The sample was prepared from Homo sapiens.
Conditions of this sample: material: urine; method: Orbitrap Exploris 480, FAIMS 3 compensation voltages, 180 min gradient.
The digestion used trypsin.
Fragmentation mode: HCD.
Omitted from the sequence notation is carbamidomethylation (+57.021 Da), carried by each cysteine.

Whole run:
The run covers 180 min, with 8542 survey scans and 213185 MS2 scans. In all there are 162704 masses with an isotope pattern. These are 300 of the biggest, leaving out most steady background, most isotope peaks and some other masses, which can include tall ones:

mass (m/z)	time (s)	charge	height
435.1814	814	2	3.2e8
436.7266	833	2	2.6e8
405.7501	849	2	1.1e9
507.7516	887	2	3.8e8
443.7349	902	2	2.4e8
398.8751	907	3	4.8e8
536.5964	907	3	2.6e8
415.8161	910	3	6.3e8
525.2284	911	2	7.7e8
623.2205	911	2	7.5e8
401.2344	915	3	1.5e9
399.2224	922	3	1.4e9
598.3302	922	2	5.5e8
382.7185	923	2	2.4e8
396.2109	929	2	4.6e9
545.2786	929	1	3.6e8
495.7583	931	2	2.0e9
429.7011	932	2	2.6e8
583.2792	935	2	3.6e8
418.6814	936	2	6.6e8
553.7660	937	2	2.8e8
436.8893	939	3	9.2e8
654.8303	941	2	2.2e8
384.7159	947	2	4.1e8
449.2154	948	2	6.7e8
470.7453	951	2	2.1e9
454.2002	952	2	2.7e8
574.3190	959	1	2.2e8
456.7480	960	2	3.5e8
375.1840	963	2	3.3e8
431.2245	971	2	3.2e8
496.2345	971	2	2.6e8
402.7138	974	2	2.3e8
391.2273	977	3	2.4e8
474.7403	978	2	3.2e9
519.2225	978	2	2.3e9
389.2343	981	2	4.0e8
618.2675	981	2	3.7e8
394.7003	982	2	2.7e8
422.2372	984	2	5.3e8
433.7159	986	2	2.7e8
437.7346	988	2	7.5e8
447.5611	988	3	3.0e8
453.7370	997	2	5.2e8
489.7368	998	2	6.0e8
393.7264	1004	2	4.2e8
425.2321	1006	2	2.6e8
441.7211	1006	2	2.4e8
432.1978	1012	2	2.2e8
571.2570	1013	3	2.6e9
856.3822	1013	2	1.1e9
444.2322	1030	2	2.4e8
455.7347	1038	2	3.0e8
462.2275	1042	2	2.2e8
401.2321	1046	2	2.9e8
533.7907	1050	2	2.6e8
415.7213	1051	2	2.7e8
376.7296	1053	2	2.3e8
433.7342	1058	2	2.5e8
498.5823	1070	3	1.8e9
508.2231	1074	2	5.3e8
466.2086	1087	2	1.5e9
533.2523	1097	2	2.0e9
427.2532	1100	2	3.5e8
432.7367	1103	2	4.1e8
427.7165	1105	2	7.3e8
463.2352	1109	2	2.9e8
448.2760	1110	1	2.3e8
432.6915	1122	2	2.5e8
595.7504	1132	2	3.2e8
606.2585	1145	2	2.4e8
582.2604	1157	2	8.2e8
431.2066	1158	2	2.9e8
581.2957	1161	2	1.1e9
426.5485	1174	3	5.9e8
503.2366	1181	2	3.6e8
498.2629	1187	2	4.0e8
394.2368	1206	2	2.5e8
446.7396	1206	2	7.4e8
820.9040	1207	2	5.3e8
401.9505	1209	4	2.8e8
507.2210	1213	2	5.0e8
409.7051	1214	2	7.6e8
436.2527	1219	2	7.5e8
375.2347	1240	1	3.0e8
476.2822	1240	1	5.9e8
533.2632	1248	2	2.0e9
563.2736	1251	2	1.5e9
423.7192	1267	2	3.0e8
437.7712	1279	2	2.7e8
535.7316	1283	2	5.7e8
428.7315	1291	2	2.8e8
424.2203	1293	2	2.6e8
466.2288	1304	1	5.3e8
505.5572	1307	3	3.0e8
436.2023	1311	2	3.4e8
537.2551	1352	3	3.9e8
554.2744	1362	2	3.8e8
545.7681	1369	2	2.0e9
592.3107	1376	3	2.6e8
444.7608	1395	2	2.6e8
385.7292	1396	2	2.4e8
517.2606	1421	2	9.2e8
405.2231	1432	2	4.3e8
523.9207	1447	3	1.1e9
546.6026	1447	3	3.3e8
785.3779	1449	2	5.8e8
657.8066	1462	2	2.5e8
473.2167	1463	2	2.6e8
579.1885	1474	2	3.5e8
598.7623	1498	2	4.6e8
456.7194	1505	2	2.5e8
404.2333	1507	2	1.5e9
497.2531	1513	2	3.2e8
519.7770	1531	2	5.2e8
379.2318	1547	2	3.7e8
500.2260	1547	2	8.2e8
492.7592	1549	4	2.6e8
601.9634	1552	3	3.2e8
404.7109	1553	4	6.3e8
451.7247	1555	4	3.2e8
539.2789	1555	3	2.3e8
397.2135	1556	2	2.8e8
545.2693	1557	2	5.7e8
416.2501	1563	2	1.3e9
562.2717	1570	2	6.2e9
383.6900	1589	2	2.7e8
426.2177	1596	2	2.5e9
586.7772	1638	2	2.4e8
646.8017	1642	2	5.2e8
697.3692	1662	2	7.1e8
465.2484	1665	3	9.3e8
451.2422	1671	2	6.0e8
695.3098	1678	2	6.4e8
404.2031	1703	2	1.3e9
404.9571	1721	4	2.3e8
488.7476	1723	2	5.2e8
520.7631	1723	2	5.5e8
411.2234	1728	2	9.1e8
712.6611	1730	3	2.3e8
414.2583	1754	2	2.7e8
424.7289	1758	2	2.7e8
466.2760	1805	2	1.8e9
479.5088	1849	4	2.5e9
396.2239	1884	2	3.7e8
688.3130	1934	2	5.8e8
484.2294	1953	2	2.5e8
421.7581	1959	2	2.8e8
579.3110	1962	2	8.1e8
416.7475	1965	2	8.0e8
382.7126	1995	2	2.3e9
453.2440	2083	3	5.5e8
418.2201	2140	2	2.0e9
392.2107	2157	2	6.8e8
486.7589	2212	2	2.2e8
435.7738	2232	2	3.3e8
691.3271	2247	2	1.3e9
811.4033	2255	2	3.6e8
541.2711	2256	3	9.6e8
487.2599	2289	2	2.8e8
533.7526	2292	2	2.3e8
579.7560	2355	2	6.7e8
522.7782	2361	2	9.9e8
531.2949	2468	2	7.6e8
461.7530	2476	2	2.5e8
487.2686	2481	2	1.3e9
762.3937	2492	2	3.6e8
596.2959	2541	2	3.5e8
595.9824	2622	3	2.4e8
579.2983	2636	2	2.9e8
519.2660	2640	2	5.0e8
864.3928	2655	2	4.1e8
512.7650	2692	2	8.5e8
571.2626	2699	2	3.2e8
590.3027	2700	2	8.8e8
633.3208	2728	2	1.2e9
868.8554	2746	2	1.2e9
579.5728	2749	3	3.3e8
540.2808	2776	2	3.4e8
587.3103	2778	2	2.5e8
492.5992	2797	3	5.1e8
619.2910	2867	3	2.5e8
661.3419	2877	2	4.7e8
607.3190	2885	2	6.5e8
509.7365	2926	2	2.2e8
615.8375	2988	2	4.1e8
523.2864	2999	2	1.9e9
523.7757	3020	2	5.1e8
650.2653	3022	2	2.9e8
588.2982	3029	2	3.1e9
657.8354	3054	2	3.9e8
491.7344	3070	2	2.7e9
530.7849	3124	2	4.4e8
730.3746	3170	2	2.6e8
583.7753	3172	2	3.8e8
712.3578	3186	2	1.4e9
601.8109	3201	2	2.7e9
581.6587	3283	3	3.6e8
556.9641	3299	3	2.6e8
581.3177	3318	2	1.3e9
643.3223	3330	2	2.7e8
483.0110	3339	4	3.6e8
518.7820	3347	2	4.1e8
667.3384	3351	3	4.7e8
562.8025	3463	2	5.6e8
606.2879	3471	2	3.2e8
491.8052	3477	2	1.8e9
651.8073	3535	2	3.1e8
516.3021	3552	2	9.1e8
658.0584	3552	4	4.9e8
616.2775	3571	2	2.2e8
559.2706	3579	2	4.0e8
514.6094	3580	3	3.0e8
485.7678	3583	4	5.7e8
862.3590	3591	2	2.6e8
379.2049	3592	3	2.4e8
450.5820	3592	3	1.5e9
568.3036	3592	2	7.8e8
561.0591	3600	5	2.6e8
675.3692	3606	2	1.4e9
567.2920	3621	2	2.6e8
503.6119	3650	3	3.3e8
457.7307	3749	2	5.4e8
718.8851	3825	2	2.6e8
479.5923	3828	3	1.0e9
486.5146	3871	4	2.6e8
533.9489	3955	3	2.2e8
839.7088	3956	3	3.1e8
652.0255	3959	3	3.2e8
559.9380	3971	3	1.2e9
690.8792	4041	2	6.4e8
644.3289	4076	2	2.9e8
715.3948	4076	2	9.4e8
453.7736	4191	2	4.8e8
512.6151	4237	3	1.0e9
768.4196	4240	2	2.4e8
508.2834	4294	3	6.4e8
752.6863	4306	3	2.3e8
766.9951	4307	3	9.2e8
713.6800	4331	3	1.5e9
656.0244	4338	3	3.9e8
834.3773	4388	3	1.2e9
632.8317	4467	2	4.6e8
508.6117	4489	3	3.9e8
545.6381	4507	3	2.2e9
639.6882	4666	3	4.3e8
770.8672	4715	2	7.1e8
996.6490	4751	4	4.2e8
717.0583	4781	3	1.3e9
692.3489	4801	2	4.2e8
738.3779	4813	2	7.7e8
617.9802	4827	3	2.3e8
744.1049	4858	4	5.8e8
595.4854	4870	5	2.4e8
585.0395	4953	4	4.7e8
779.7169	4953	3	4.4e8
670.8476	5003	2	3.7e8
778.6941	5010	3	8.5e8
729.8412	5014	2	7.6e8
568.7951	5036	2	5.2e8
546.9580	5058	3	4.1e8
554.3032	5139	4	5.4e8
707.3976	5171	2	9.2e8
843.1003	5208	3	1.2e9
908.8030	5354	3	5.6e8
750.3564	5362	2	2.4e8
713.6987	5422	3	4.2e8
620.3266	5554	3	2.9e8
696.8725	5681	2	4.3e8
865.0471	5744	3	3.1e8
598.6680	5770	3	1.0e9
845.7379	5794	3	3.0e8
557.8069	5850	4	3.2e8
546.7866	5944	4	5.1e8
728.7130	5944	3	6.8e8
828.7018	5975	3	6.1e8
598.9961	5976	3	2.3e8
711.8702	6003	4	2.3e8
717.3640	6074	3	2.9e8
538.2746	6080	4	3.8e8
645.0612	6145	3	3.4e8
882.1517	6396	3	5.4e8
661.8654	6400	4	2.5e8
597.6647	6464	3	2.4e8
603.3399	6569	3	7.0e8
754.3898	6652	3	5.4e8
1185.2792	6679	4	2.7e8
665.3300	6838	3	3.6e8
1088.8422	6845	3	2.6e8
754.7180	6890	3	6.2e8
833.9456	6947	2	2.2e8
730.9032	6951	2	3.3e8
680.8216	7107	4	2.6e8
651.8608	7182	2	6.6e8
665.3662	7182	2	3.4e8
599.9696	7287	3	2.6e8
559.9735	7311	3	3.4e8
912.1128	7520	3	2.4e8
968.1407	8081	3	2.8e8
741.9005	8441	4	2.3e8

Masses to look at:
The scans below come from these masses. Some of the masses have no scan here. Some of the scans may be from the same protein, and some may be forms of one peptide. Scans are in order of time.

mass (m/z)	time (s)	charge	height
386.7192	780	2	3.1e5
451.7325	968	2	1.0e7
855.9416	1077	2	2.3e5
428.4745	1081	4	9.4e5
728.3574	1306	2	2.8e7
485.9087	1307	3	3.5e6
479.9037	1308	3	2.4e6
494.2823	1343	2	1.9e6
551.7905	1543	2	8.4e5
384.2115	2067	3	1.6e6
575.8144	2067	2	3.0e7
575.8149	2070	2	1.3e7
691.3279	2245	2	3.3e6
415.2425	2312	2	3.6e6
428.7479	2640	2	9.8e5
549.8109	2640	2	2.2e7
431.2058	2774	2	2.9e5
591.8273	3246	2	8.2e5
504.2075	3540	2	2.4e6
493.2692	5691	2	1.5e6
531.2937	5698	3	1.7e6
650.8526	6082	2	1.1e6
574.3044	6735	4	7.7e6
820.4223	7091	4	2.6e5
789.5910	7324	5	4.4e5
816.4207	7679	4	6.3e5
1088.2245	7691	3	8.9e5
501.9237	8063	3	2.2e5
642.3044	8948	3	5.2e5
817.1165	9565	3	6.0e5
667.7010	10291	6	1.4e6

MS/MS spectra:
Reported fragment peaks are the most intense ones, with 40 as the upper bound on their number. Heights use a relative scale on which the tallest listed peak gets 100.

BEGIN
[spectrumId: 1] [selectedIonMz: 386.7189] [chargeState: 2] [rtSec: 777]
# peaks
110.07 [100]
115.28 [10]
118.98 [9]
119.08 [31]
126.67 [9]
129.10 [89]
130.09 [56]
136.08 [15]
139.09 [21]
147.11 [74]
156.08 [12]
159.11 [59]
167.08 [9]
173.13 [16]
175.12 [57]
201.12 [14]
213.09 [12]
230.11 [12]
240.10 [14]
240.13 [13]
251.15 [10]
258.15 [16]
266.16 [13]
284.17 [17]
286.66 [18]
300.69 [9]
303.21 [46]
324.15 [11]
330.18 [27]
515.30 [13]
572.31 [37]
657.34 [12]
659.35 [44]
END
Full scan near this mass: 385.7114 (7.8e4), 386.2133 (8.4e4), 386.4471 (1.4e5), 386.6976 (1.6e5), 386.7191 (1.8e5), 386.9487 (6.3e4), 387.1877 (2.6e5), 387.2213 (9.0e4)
Labelled peaks: 175.12 is y1; 303.21 is y2; 515.30 is y4; 258.15 is y4^2; 572.31 is y5; 286.66 is y5^2; 659.35 is y6; 330.18 is y6^2; 201.12 is b2; 240.13 is b3-18; 173.13 is a2
Match: LSGPDKR (confidence 98%)

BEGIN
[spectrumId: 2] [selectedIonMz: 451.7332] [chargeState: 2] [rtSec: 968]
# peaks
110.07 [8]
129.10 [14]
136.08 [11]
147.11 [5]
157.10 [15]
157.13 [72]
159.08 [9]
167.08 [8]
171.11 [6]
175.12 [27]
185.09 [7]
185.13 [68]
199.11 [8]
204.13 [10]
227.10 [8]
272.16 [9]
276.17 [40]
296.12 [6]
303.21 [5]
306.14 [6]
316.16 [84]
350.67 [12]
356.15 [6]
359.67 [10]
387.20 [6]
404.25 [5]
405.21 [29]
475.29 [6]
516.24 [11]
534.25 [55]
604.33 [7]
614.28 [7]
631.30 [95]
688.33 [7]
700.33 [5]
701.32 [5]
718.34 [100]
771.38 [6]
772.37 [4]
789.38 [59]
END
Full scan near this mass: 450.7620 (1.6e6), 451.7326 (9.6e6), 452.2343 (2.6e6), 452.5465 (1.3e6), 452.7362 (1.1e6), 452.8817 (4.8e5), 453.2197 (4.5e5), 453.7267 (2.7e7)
Labelled peaks: 175.12 is y1; 276.17 is y2; 405.21 is y3; 534.25 is y4; 631.30 is y5; 316.16 is y5^2; 718.34 is y6; 359.67 is y6^2; 789.38 is y7; 185.13 is b2; 272.16 is b3; 387.20 is y3-18; 516.24 is y4-18; 614.28 is y5-17; 700.33 is y6-18; 350.67 is y6-18^2; 157.13 is a2; 157.10 is int. SP-28; 159.08 is int. AS; 167.08 is int. SP-18; 185.09 is int. SP; 199.11 is int. PE-28; 227.10 is int. PE; 356.15 is int. PEE
Match: LASPEETR (confidence 99%)

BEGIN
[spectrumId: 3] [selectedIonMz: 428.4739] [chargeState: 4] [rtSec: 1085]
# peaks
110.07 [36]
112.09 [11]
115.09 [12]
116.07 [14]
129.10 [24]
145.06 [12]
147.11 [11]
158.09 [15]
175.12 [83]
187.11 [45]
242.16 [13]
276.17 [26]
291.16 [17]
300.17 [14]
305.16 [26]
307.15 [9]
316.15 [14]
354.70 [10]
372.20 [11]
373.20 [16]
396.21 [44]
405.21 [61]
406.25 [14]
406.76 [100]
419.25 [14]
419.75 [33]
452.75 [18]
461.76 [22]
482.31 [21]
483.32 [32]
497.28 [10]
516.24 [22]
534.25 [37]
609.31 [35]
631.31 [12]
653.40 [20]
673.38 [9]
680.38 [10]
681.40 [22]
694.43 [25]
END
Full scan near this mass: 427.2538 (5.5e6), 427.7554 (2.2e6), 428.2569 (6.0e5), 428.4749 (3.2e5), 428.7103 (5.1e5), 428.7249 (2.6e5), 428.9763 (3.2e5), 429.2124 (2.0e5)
Against scan 2, this peptide measures about 808.41 Da heavier. The peaks in common include that scan's y1, y2, y3, y4, y5 and y5^2.
Labelled peaks: 175.12 is y1; 276.17 is y2; 405.21 is y3; 534.25 is y4; 631.31 is y5; 316.15 is y5^2; 609.31 is b5; 305.16 is b5^2; 354.70 is b6^2; 461.76 is b8^2; 497.28 is b9^2; 158.09 is y1-17; 516.24 is y4-18; 307.15 is y5-18^2; 396.21 is b7-18^2; 452.75 is b8-18^2; 110.07 is immonium H; 112.09 is immonium R-17
Match: VRESHVTLASPEETR (confidence 99%)

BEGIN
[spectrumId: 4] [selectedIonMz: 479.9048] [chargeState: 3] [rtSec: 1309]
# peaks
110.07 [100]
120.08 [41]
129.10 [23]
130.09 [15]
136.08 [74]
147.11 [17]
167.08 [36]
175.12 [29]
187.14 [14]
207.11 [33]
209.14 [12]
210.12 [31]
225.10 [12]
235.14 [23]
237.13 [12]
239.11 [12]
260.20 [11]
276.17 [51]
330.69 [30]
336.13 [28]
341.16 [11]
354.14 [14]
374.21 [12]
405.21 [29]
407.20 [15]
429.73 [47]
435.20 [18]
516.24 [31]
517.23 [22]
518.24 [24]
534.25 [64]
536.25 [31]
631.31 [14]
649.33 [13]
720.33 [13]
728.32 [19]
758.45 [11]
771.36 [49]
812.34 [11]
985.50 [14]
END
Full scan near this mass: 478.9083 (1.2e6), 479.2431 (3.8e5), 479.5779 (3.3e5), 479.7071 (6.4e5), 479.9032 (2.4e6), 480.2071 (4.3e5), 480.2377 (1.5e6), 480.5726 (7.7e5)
Against scan 3, the neutral mass is about 273.17 Da lighter. Shared peaks include that scan's y1, y2, y3, y4 and y5.
Labelled peaks: 175.12 is y1; 276.17 is y2; 405.21 is y3; 534.25 is y4; 631.31 is y5; 771.36 is y7; 985.50 is y9; 354.14 is b3; 516.24 is y4-18; 517.23 is y4-17; 336.13 is b3-18; 435.20 is b4-18; 536.25 is b5-18; 649.33 is b6-18; 167.08 is int. S[-18.0106]P; 209.14 is int. HV-28; 225.10 is int. SH; 237.13 is int. HV; 110.07 is immonium H
Match: ESHVTLAS[-18.0106]PEETR (confidence 55%) or ESHVT[-18.0106]LASPEETR (confidence 30%)

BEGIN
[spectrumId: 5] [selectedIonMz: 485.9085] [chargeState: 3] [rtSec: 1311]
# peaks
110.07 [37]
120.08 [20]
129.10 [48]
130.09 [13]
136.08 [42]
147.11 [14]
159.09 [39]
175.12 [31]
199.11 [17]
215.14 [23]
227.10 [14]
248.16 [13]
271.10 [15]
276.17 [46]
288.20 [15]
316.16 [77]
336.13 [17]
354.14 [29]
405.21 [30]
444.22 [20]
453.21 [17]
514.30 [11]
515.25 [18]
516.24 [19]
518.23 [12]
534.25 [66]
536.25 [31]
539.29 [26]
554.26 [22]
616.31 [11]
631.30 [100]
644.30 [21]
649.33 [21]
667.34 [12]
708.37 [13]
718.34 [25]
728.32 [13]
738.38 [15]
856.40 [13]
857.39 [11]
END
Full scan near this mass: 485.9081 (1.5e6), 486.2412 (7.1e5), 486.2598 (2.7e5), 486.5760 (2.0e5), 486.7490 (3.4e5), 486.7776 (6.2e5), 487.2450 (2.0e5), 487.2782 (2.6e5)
Relative to scan 3, this peptide measures about 255.16 Da lighter. Shared peaks include that scan's y1, y2, y3, y4, y5 and y5^2. Moved by the same mass: scan 3's b5 to 354.14 (b3 here).
Labelled peaks: 175.12 is y1; 276.17 is y2; 405.21 is y3; 534.25 is y4; 631.30 is y5; 316.16 is y5^2; 718.34 is y6; 354.14 is b3; 453.21 is b4; 554.26 is b5; 667.34 is b6; 738.38 is b7; 516.24 is y4-18; 336.13 is b3-18; 536.25 is b5-18; 649.33 is b6-18; 199.11 is int. PE-28; 215.14 is int. TL; 227.10 is int. PE; 110.07 is immonium H
Match: ESHVTLASPEETR (confidence 99%)
Apparently also in the isolation window: SRAEAESWYQTK (3+), giving 147.11 is y1; 248.16 is y2; 444.22 is b4; 515.25 is b5; 539.29 is y4; 644.30 is b6

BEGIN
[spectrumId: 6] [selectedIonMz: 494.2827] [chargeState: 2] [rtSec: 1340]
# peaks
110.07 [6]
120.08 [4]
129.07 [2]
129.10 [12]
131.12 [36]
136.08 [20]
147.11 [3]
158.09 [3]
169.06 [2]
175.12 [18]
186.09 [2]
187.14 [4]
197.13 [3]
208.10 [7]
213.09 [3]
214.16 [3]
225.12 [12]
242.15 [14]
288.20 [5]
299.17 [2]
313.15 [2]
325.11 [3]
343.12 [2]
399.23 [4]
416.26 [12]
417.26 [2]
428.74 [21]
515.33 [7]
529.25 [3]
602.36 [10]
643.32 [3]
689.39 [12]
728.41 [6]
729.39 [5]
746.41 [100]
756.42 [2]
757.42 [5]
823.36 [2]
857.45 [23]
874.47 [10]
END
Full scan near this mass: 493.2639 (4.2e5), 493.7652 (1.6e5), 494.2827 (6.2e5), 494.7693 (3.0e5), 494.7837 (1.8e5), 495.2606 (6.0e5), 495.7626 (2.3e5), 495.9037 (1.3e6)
Labelled peaks: 175.12 is y1; 288.20 is y2; 416.26 is y3; 515.33 is y4; 602.36 is y5; 689.39 is y6; 746.41 is y7; 874.47 is y8; 242.15 is b2; 299.17 is b3; 158.09 is y1-17; 399.23 is y3-17; 728.41 is y7-18; 729.39 is y7-17; 857.45 is y8-17; 428.74 is y8-18^2; 225.12 is b2-17; 214.16 is a2; 186.09 is int. QG
Match: LQGSSVQLR (confidence 99%)

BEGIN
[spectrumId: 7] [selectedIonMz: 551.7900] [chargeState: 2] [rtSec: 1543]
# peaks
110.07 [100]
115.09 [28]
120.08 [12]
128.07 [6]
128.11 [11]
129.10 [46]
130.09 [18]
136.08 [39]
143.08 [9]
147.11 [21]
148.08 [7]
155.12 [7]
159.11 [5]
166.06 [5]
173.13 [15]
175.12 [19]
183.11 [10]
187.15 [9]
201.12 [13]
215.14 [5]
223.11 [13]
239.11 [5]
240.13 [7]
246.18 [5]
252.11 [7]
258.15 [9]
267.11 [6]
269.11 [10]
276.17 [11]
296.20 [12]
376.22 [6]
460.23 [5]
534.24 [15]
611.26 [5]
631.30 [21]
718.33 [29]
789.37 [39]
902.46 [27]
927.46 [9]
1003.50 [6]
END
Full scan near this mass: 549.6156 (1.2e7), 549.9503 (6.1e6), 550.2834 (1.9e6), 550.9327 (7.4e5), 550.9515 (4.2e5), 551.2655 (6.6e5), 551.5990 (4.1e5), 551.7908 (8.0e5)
Relative to scan 2, the neutral mass is about 200.11 Da heavier. The peaks in common include scan 2's y1, y2, y4, y5, y6 and y7.
Labelled peaks: 175.12 is y1; 276.17 is y2; 534.24 is y4; 631.30 is y5; 718.33 is y6; 789.37 is y7; 902.46 is y8; 1003.50 is y9; 201.12 is b2; 183.11 is b2-18; 296.20 is b3-18; 173.13 is a2
Match: VTLASPEETR (confidence 99%)

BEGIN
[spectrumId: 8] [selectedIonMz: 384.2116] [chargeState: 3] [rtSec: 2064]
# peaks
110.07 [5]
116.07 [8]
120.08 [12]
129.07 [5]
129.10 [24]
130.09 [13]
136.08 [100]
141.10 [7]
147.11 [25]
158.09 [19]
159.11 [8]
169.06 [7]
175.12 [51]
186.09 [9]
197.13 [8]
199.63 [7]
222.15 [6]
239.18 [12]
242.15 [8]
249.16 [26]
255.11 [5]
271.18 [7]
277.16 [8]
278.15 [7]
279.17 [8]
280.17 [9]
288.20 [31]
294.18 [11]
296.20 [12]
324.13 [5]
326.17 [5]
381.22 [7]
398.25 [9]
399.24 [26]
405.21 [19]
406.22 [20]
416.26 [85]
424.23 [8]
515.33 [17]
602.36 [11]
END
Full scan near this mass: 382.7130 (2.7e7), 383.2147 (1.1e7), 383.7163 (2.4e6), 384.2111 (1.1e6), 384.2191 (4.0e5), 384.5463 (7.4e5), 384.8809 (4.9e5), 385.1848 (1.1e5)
Against scan 6, the neutral mass is about 163.06 Da heavier. Shared peaks include that scan's y1, y2, y3, y4 and y5. Shifted by that mass: scan 6's b2 to 405.21 (b3 here).
Labelled peaks: 175.12 is y1; 288.20 is y2; 416.26 is y3; 515.33 is y4; 602.36 is y5; 277.16 is b2; 405.21 is b3; 158.09 is y1-17; 271.18 is y2-17; 399.24 is y3-17; 249.16 is a2; 186.09 is int. QG; 136.08 is immonium Y
Match: YLQGSSVQLR (confidence 99%)

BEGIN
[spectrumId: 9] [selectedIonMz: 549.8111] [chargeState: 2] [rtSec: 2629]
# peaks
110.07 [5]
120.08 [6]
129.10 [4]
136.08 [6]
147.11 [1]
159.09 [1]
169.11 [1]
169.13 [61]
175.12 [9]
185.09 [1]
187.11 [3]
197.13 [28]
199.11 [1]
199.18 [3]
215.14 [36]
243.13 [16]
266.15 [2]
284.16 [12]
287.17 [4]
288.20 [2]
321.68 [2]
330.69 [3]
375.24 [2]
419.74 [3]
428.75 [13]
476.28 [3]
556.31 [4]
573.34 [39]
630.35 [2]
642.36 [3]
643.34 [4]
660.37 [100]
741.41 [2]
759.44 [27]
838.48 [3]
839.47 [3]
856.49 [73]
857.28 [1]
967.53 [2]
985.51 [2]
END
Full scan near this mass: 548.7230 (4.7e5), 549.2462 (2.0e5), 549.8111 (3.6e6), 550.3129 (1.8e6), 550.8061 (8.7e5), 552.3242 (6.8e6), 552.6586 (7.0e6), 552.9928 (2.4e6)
Labelled peaks: 175.12 is y1; 288.20 is y2; 375.24 is y3; 476.28 is y4; 573.34 is y5; 287.17 is y5^2; 660.37 is y6; 330.69 is y6^2; 759.44 is y7; 856.49 is y8; 428.75 is y8^2; 243.13 is b2; 556.31 is y5-17; 642.36 is y6-18; 643.34 is y6-17; 321.68 is y6-18^2; 838.48 is y8-18; 839.47 is y8-17; 419.74 is y8-18^2; 967.53 is y9-18; 215.14 is a2; 169.13 is int. PV-28; 185.09 is int. SP; 187.11 is int. VS; 197.13 is int. PV; 199.11 is int. PT; 266.15 is int. PVS-18; 284.16 is int. PVS
Match: IEPVSPTSLR (confidence 99%)

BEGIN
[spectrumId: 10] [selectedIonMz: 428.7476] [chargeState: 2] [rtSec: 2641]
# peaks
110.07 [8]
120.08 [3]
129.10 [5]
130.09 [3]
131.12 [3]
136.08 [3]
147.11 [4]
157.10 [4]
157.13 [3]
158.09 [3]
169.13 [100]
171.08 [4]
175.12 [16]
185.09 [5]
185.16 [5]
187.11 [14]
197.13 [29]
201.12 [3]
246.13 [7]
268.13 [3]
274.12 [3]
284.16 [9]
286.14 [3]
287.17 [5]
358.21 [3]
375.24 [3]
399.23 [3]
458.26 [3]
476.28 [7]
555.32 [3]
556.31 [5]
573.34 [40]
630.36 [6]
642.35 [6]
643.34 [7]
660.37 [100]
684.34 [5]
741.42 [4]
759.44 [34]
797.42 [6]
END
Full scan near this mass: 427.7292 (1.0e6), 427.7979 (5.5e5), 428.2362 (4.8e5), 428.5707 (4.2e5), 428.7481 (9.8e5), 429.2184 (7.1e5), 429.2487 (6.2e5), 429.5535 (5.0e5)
Against scan 9, the neutral mass is about 242.13 Da lighter. The two peak together, so the shorter may have broken off the longer in the ion source. Recurring here: scan 9's y1, y3, y4, y5, y5^2, y6 and y7.
Labelled peaks: 175.12 is y1; 375.24 is y3; 476.28 is y4; 573.34 is y5; 287.17 is y5^2; 660.37 is y6; 759.44 is y7; 197.13 is b2; 284.16 is b3; 158.09 is y1-17; 358.21 is y3-17; 555.32 is y5-18; 556.31 is y5-17; 642.35 is y6-18; 643.34 is y6-17; 741.42 is y7-18; 169.13 is a2; 157.10 is int. SP-28; 185.09 is int. SP; 187.11 is int. VS; 201.12 is int. SL; 268.13 is int. SPT-18; 286.14 is int. SPT
Match: PVSPTSLR (confidence 99%)

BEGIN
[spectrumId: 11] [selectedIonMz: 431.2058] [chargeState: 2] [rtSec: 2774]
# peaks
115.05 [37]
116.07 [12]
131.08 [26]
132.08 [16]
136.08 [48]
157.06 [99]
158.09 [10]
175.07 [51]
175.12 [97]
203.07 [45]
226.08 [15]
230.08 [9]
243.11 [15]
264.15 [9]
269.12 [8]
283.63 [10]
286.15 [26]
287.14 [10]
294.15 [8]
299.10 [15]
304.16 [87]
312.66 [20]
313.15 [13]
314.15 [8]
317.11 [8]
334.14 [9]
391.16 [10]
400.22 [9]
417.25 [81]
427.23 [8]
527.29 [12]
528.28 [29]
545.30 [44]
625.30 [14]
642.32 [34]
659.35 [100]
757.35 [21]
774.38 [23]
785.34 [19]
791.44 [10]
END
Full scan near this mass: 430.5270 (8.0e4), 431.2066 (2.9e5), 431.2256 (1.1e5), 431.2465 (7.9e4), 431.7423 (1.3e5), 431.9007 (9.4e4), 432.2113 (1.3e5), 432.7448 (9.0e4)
Labelled peaks: 175.12 is y1; 304.16 is y2; 417.25 is y3; 545.30 is y4; 659.35 is y5; 774.38 is y6; 203.07 is b2; 317.11 is b3; 158.09 is y1-17; 286.15 is y2-18; 287.14 is y2-17; 400.22 is y3-17; 527.29 is y4-18; 528.28 is y4-17; 264.15 is y4-18^2; 642.32 is y5-17; 757.35 is y6-17; 299.10 is b3-18; 175.07 is a2; 230.08 is int. DN; 243.11 is int. NQ
Match: SDNQLER (confidence 99%)

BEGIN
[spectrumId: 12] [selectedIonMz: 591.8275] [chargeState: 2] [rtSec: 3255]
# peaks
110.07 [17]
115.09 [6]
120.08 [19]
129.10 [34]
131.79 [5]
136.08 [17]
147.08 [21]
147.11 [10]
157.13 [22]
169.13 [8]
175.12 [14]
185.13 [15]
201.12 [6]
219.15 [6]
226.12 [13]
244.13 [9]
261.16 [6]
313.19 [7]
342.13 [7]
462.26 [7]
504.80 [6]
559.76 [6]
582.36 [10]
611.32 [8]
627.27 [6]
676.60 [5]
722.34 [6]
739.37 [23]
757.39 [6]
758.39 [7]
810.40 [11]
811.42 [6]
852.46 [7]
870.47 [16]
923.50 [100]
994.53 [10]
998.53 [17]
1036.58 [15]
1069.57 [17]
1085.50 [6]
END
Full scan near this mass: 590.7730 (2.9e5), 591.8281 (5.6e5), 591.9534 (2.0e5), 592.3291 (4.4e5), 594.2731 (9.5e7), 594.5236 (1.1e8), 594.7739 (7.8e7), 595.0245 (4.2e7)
Labelled peaks: 147.08 is y2; 757.39 is y7; 870.47 is y8; 998.53 is y9; 1069.57 is y10; 185.13 is b2; 313.19 is b3; 582.36 is b5; 923.50 is b8; 462.26 is b8^2; 1036.58 is b9; 739.37 is y7-18; 852.46 is y8-18; 157.13 is a2; 342.13 is int. PED
Match: IAQLRPEDLAG (confidence 99%)

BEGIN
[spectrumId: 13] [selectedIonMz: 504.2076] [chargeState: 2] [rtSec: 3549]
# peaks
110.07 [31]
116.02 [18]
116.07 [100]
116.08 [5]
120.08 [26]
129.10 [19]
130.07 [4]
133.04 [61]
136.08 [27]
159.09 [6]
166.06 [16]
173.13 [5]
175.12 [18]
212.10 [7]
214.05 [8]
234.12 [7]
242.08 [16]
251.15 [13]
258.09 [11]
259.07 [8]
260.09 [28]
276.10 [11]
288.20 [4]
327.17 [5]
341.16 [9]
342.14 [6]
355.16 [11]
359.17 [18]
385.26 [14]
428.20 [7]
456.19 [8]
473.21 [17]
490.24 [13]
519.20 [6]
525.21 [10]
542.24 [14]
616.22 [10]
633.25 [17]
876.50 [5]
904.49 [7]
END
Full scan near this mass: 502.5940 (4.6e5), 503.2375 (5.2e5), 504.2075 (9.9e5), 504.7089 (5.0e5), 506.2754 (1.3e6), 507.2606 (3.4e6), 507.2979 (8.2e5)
Labelled peaks: 116.07 is y1; 276.10 is y2; 212.10 is b2; 359.17 is b3; 473.21 is b4; 633.25 is b5; 258.09 is y2-18; 341.16 is b3-18; 342.14 is b3-17; 456.19 is b4-17; 616.22 is b5-17; 519.20 is int. PFNC; 120.08 is immonium F; 133.04 is immonium C(cam)
Match: NPFNCVCP (confidence 99%)

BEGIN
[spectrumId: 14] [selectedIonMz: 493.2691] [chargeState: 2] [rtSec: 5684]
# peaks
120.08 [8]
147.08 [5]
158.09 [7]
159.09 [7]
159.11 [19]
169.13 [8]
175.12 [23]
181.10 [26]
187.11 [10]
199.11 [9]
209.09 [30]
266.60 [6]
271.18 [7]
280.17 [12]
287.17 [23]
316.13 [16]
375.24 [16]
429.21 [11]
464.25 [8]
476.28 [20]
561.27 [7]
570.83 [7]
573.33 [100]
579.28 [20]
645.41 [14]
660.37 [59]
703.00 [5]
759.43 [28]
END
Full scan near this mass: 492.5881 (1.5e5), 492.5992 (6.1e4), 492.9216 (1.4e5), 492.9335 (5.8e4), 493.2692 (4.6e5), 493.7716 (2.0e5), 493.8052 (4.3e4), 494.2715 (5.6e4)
Relative to scan 9, this peptide measures about 113.08 Da lighter. Recurring here: that scan's y1, y3, y4, y5, y5^2, y6 and y7.
Labelled peaks: 175.12 is y1; 375.24 is y3; 476.28 is y4; 573.33 is y5; 287.17 is y5^2; 660.37 is y6; 759.43 is y7; 158.09 is y1-17; 271.18 is y2-17; 209.09 is b2-18; 199.11 is a2; 159.11 is int. VS-28; 187.11 is int. VS
Match: EPVSPTSLR (confidence 99%)

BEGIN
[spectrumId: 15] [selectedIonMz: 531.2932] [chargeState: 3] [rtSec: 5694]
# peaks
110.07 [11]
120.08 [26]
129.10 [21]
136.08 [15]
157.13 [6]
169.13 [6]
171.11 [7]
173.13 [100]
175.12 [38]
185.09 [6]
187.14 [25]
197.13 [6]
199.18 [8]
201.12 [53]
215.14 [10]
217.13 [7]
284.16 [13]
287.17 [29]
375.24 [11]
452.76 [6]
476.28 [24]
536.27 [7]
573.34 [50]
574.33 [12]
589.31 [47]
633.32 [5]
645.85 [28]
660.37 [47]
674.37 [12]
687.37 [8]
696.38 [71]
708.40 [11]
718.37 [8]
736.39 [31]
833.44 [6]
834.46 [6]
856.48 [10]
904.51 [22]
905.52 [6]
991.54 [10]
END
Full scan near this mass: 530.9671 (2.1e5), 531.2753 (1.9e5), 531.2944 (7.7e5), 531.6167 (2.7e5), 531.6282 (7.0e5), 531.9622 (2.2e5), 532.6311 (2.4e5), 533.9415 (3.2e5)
Compared with scan 9, the neutral mass is about 493.25 Da heavier. The peaks in common include scan 9's y1, y3, y4, y5, y5^2, y6 and y8. Moved by the same mass: scan 9's b2 to 736.39 (b7 here).
Labelled peaks: 175.12 is y1; 375.24 is y3; 476.28 is y4; 573.34 is y5; 287.17 is y5^2; 660.37 is y6; 856.48 is y8; 589.31 is y11^2; 645.85 is y12^2; 696.38 is y13^2; 201.12 is b2; 736.39 is b7; 833.44 is b8; 687.37 is y13-18^2; 284.16 is b3-18; 718.37 is b7-18; 173.13 is a2; 169.13 is int. PV-28; 171.11 is int. LG; 185.09 is int. SP; 187.14 is int. LT-28; 197.13 is int. PV; 215.14 is int. LT
Match: SLTLGIEPVSPTSLR plus a sodium ion in place of a proton (+21.982 Da), site not determined (confidence 90%)

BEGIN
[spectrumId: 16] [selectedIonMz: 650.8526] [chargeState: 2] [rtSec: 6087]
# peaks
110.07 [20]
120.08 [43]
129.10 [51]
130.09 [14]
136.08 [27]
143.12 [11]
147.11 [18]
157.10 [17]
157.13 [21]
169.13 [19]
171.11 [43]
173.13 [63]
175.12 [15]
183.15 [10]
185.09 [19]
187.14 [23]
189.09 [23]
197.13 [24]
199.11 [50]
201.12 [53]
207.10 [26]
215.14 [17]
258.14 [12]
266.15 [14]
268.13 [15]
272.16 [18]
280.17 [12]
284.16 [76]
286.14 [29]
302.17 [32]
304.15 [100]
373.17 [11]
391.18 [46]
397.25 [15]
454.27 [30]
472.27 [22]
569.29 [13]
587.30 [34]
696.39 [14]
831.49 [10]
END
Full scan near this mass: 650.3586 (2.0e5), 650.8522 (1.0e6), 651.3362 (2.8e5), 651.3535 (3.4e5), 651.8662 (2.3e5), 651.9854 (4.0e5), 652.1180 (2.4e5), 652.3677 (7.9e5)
Labelled peaks: 207.10 is y2; 304.15 is y3; 391.18 is y4; 587.30 is y6; 201.12 is b2; 302.17 is b3; 472.27 is b5; 189.09 is y2-18; 286.14 is y3-18; 373.17 is y4-18; 569.29 is y6-18; 284.16 is b3-18; 397.25 is b4-18; 454.27 is b5-18; 696.39 is b7-18; 173.13 is a2; 143.12 is int. LG-28; 157.10 is int. SP-28; 169.13 is int. PV-28; 171.11 is int. LG; 185.09 is int. SP; 187.14 is int. LT-28; 197.13 is int. PV; 199.11 is int. PT; 215.14 is int. LT; 272.16 is int. TLG
Match: SLTLGIEPVSPTS (confidence 99%)

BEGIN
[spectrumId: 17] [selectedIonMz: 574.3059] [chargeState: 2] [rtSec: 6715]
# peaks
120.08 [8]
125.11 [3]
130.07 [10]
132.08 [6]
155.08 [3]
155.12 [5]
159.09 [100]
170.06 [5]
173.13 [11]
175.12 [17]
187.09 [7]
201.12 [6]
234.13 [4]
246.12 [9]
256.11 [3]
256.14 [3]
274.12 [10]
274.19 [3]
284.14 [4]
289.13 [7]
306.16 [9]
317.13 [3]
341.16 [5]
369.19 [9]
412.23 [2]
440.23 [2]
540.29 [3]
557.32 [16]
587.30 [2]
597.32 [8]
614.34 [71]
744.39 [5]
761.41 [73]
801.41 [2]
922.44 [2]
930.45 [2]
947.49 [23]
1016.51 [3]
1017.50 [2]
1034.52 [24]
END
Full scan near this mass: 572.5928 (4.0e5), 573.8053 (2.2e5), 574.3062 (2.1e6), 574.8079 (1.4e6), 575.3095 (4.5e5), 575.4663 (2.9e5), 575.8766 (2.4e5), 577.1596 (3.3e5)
Labelled peaks: 175.12 is y1; 274.19 is y2; 557.32 is y4; 614.34 is y5; 761.41 is y6; 947.49 is y7; 1034.52 is y8; 201.12 is b2; 540.29 is y4-17; 597.32 is y5-17; 1016.51 is y8-18; 1017.50 is y8-17; 369.19 is b3-18; 173.13 is a2; 155.08 is int. GP; 246.12 is int. SW-28; 256.11 is int. SW-18; 256.14 is int. PW-28; 274.12 is int. SW; 284.14 is int. PW; 341.16 is int. GPW; 440.23 is int. GPWV; 120.08 is immonium F; 159.09 is immonium W
Match: LSWFGPWVR (confidence 99%)

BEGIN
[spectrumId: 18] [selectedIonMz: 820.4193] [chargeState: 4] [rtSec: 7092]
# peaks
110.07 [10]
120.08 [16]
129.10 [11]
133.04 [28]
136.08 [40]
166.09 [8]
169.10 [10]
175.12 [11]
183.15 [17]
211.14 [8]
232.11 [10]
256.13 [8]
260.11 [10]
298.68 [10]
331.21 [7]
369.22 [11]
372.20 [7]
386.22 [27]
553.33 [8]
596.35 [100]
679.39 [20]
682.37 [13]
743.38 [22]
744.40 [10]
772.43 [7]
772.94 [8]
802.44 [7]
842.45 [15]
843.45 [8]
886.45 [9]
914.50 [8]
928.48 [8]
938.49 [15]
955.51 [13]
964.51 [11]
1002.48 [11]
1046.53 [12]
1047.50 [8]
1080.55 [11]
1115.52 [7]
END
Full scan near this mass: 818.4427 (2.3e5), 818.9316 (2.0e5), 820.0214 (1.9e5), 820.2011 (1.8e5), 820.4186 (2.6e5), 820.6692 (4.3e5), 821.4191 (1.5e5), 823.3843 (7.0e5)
Labelled peaks: 175.12 is y1; 386.22 is y4; 596.35 is y6; 298.68 is y6^2; 743.38 is y7; 372.20 is y7^2; 842.45 is y8; 1002.48 is y9; 211.14 is b2; 369.22 is b4; 553.33 is b6; 682.37 is b7; 772.43 is b14^2; 964.51 is b18^2; 679.39 is y7-64; 928.48 is b9-18; 955.51 is b18-18^2; 1080.55 is b20-18^2; 183.15 is a2; 169.10 is int. PA; 232.11 is int. VC-28; 256.13 is int. PAS; 260.11 is int. VC; 133.04 is immonium C(cam); 136.08 is immonium Y; 772.94 is b14^2+i
Match: LPASLAEYTVTQLRPN[+0.9840]ATYSVCVM[+15.9949]PLGPGR (confidence 80%) or LPASLAEYTVTQ[+0.9840]LRPNATYSVCVM[+15.9949]PLGPGR (confidence 10%)

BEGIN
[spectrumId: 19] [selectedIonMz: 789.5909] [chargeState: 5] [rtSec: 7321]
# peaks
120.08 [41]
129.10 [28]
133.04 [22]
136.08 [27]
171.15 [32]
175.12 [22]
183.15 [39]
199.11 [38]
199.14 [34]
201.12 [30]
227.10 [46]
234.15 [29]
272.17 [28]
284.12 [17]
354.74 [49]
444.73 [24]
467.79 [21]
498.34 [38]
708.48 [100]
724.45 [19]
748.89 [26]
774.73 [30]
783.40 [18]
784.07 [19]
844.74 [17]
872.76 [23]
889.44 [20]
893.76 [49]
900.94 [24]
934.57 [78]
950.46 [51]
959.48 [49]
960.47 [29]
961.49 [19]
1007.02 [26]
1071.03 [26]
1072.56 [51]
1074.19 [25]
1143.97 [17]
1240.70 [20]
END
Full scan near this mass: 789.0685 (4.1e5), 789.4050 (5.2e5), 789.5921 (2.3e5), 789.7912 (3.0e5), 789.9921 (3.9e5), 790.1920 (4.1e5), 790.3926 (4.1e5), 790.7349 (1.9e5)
Labelled peaks: nothing assigned
Match: no peptide assigned

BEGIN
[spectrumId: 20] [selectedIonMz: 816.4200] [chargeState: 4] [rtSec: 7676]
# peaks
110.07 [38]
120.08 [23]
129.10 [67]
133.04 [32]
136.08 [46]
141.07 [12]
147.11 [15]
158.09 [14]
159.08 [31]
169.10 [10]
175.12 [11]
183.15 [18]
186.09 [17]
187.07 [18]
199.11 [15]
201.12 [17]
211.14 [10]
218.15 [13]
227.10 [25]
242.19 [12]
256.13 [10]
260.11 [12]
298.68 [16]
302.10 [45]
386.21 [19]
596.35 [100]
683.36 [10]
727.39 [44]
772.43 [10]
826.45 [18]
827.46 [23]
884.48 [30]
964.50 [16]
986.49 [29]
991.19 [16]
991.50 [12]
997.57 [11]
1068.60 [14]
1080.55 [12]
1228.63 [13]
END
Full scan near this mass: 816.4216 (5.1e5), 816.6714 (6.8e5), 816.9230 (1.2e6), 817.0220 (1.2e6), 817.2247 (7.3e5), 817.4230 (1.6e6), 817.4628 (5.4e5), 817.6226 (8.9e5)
Labelled peaks: 175.12 is y1; 386.21 is y4; 596.35 is y6; 298.68 is y6^2; 727.39 is y7; 826.45 is y8; 986.49 is y9; 211.14 is b2; 772.43 is b14^2; 964.50 is b18^2; 158.09 is y1-17; 1080.55 is b20-18^2; 183.15 is a2; 141.07 is int. AS-18; 159.08 is int. AS; 169.10 is int. PA; 187.07 is int. N[+0.9840]A; 201.12 is int. SL; 256.13 is int. PAS; 260.11 is int. VC; 133.04 is immonium C(cam); 136.08 is immonium Y
Match: LPASLAEYTVTQLRPN[+0.9840]ATYSVCVMPLGPGR (confidence 55%) or LPASLAEYTVTQ[+0.9840]LRPNATYSVCVMPLGPGR (confidence 5%)

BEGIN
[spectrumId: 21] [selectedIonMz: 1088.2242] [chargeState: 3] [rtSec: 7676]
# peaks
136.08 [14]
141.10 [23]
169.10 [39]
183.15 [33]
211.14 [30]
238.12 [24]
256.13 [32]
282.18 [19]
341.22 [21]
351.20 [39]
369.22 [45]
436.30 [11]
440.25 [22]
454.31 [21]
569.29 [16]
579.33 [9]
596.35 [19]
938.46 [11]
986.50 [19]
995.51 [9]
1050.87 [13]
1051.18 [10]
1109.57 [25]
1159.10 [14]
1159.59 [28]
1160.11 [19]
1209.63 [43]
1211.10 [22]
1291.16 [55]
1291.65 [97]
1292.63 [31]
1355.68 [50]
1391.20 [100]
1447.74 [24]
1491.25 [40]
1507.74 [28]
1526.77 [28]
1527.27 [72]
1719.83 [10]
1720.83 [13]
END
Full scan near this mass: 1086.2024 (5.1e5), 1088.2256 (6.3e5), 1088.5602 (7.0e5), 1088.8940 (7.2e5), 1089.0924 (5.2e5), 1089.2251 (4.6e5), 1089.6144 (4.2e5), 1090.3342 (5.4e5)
Labelled peaks: 596.35 is y6; 986.50 is y9; 1507.74 is y14; 1719.83 is y16; 938.46 is y17^2; 1109.57 is y20^2; 1159.10 is y21^2; 1209.63 is y22^2; 1291.16 is y23^2; 1355.68 is y24^2; 1391.20 is y25^2; 1447.74 is y26^2; 1491.25 is y27^2; 1526.77 is y28^2; 211.14 is b2; 282.18 is b3; 369.22 is b4; 579.33 is y6-17; 351.20 is b4-18; 183.15 is a2; 341.22 is a4; 141.10 is int. PA-28; 169.10 is int. PA; 238.12 is int. PAS-18; 256.13 is int. PAS; 569.29 is int. PASLAE; 136.08 is immonium Y; 1291.65 is y23^2+i; 1527.27 is y28^2+i; 1720.83 is y16+i
Match: LPASLAEYTVTQLRPN[+0.9840]ATYSVCVMPLGPGR (confidence 85%)

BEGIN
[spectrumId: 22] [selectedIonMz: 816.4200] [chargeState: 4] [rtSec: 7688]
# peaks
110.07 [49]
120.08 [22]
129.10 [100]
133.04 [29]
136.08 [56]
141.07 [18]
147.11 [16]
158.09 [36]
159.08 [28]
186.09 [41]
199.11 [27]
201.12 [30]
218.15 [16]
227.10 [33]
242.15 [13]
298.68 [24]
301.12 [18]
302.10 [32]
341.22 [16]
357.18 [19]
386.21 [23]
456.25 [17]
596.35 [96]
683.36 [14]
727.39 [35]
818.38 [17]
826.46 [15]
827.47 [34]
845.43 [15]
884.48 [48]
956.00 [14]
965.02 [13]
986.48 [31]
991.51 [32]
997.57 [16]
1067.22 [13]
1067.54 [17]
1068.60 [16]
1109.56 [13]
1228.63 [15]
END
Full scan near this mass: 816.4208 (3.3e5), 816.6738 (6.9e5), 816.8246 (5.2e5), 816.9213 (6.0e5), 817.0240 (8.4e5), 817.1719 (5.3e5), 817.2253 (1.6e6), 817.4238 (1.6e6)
Labelled peaks: 386.21 is y4; 596.35 is y6; 298.68 is y6^2; 727.39 is y7; 826.46 is y8; 986.48 is y9; 1109.56 is y20^2; 158.09 is y1-17; 956.00 is b18-17^2; 133.04 is immonium C(cam); 136.08 is immonium Y
Match: LPASLAEYTVTQLRPN[+0.9840]ATYSVCVMPLGPGR (confidence 50%) or LPASLAEYTVTQ[+0.9840]LRPNATYSVCVMPLGPGR (confidence 10%)

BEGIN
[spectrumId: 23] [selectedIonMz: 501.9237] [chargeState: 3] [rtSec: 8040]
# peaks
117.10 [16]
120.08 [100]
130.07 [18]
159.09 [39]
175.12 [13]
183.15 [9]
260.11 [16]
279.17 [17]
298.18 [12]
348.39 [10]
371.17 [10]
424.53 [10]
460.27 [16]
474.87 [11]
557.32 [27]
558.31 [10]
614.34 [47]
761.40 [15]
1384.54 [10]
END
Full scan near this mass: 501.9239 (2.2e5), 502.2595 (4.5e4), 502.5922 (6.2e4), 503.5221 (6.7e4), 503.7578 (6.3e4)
Compared with scan 17, this peptide measures about 356.15 Da heavier. Shared peaks include scan 17's y1, y4, y5 and y6.
Labelled peaks: 175.12 is y1; 460.27 is y3; 557.32 is y4; 279.17 is y4^2; 614.34 is y5; 761.40 is y6; 260.11 is b2; 371.17 is int. CPL; 120.08 is immonium F; 159.09 is immonium W
Match: VCPLSWFGPWVR (confidence 99%)

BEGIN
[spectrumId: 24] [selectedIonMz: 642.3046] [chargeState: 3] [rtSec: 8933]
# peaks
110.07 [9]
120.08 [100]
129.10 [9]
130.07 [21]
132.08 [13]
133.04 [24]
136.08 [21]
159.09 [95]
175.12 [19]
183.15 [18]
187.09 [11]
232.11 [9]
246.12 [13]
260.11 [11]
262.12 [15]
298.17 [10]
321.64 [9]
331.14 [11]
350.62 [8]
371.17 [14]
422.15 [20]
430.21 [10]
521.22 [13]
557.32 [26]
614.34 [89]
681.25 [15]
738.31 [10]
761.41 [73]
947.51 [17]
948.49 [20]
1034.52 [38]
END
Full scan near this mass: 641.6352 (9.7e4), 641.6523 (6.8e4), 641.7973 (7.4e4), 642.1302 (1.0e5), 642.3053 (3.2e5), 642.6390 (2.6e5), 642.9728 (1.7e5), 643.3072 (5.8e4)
Compared with scan 23, this peptide measures about 421.14 Da heavier. Recurring here: scan 23's y1, y4, y5 and y6. Shifted by that mass: scan 23's b2 to 681.25 (b5 here).
Labelled peaks: 175.12 is y1; 557.32 is y4; 614.34 is y5; 761.41 is y6; 947.51 is y7; 1034.52 is y8; 262.12 is b2; 422.15 is b3; 521.22 is b4; 681.25 is b5; 232.11 is int. CV-28; 260.11 is int. CV; 298.17 is int. PLS; 371.17 is int. CPL; 120.08 is immonium F; 133.04 is immonium C(cam); 159.09 is immonium W
Match: FNCVCPLSWFGPWVR (confidence 99%)

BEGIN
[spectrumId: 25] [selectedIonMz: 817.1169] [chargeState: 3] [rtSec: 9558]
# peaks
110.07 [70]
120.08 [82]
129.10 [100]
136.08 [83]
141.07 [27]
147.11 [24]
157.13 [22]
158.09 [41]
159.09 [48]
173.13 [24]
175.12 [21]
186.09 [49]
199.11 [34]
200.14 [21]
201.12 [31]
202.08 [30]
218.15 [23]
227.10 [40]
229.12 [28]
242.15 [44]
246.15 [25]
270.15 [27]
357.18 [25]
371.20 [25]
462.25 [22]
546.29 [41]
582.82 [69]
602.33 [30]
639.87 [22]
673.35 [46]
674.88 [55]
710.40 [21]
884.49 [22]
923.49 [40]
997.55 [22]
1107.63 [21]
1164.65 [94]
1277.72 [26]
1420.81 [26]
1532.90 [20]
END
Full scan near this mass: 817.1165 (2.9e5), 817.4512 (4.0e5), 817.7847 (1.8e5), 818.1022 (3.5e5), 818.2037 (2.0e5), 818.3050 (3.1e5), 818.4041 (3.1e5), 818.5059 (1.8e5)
Labelled peaks: 246.15 is y2; 923.49 is b8; 462.25 is b8^2; 1107.63 is b10; 1164.65 is b11; 582.82 is b11^2; 1277.72 is b12; 674.88 is b13^2; 710.40 is b14^2; 1532.90 is b15; 229.12 is y2-17; 157.13 is a2; 242.15 is int. LAG; 357.18 is int. DLAG; 371.20 is int. LQE
Match: IAQLRPEDLAGLAALQELDVSNL (confidence 90%)

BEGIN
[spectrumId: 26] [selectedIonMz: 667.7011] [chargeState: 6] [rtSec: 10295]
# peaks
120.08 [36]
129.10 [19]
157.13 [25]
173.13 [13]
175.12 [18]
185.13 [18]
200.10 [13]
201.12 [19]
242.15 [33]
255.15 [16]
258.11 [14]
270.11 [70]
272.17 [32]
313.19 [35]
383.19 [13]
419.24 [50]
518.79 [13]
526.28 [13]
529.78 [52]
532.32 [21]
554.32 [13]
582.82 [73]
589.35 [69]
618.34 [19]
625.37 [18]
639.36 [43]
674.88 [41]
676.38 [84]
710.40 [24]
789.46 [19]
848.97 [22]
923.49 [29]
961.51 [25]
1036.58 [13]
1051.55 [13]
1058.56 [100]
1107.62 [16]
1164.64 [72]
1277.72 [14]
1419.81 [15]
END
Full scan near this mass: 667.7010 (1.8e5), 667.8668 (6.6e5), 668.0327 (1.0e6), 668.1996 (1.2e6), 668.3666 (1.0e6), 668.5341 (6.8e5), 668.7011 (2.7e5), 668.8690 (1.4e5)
Against scan 25, this peptide measures about 1551.83 Da heavier. Shared peaks include that scan's b8, b10, b11, b11^2, b12, b13^2 and b14^2.
Labelled peaks: 175.12 is y1; 272.17 is y2; 419.24 is y3; 532.32 is y4; 589.35 is y5; 676.38 is y6; 789.46 is y7; 961.51 is y9; 1058.56 is y10; 529.78 is y10^2; 185.13 is b2; 313.19 is b3; 923.49 is b8; 1036.58 is b9; 518.79 is b9^2; 1107.62 is b10; 554.32 is b10^2; 1164.64 is b11; 582.82 is b11^2; 1277.72 is b12; 639.36 is b12^2; 674.88 is b13^2; 1419.81 is b14; 710.40 is b14^2; 255.15 is y2-17; 157.13 is a2; 173.13 is int. LS-28; 200.10 is int. AQ; 201.12 is int. LS; 242.15 is int. QL; 258.11 is int. QE; 270.11 is int. PGD; 383.19 is int. LPGD; 120.08 is immonium F
Match: IAQLRPEDLAGLAALQELDVSNLSLQALPGDLSGLFPR (confidence 90%)

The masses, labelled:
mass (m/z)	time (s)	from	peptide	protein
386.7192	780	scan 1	LSGPDKR	VASN
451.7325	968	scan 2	LASPEETR	VASN
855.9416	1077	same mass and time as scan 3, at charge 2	VRESHVTLASPEETR	VASN
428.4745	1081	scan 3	VRESHVTLASPEETR	VASN
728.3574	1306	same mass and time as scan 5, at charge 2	ESHVTLASPEETR	VASN
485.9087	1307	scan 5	ESHVTLASPEETR	VASN
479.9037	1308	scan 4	ESHVTLAS[-18.0106]PEETR (site uncertain)	VASN
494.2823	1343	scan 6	LQGSSVQLR	VASN
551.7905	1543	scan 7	VTLASPEETR	VASN
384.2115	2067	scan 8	YLQGSSVQLR	VASN
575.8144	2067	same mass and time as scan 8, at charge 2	YLQGSSVQLR	VASN
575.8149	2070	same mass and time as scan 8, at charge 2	YLQGSSVQLR	VASN
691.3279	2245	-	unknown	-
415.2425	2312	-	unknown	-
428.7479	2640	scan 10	PVSPTSLR	VASN
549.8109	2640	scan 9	IEPVSPTSLR	VASN
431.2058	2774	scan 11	SDNQLER	VASN
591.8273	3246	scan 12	IAQLRPEDLAG	VASN
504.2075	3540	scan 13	NPFNCVCP	VASN
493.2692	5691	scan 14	EPVSPTSLR	VASN
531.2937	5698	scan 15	SLTLGIEPVSPTSLR with a sodium ion in place of a proton (+21.982 Da) (unlocalised)	VASN
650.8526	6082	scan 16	SLTLGIEPVSPTS	VASN
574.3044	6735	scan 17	LSWFGPWVR	VASN
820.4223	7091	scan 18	LPASLAEYTVTQLRPN[+0.9840]ATYSVCVM[+15.9949]PLGPGR (uncertain)	VASN
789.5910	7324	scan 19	unknown	-
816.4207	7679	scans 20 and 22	LPASLAEYTVTQLRPN[+0.9840]ATYSVCVMPLGPGR (uncertain)	VASN, if the peptide is right
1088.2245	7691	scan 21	LPASLAEYTVTQLRPN[+0.9840]ATYSVCVMPLGPGR	VASN
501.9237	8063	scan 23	VCPLSWFGPWVR	VASN
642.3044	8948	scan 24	FNCVCPLSWFGPWVR	VASN
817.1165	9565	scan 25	IAQLRPEDLAGLAALQELDVSNL	VASN
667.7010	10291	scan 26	IAQLRPEDLAGLAALQELDVSNLSLQALPGDLSGLFPR	VASN

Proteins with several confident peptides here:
- Scans 1, 2, 3, 4, 5, 6, 7, 8, 9, 10, 11, 12, 13, 14, 15, 16, 17, 18, 21, 23, 24, 25 and 26: 21 peptides of Vasorin (VASN, Q6EMK4). These scans cover residues 224-230, 252-289, 298-327, 463-477, 483-492, 501-507 and 513-542 of its 673 residues. Scans 20 and 22 may belong here too.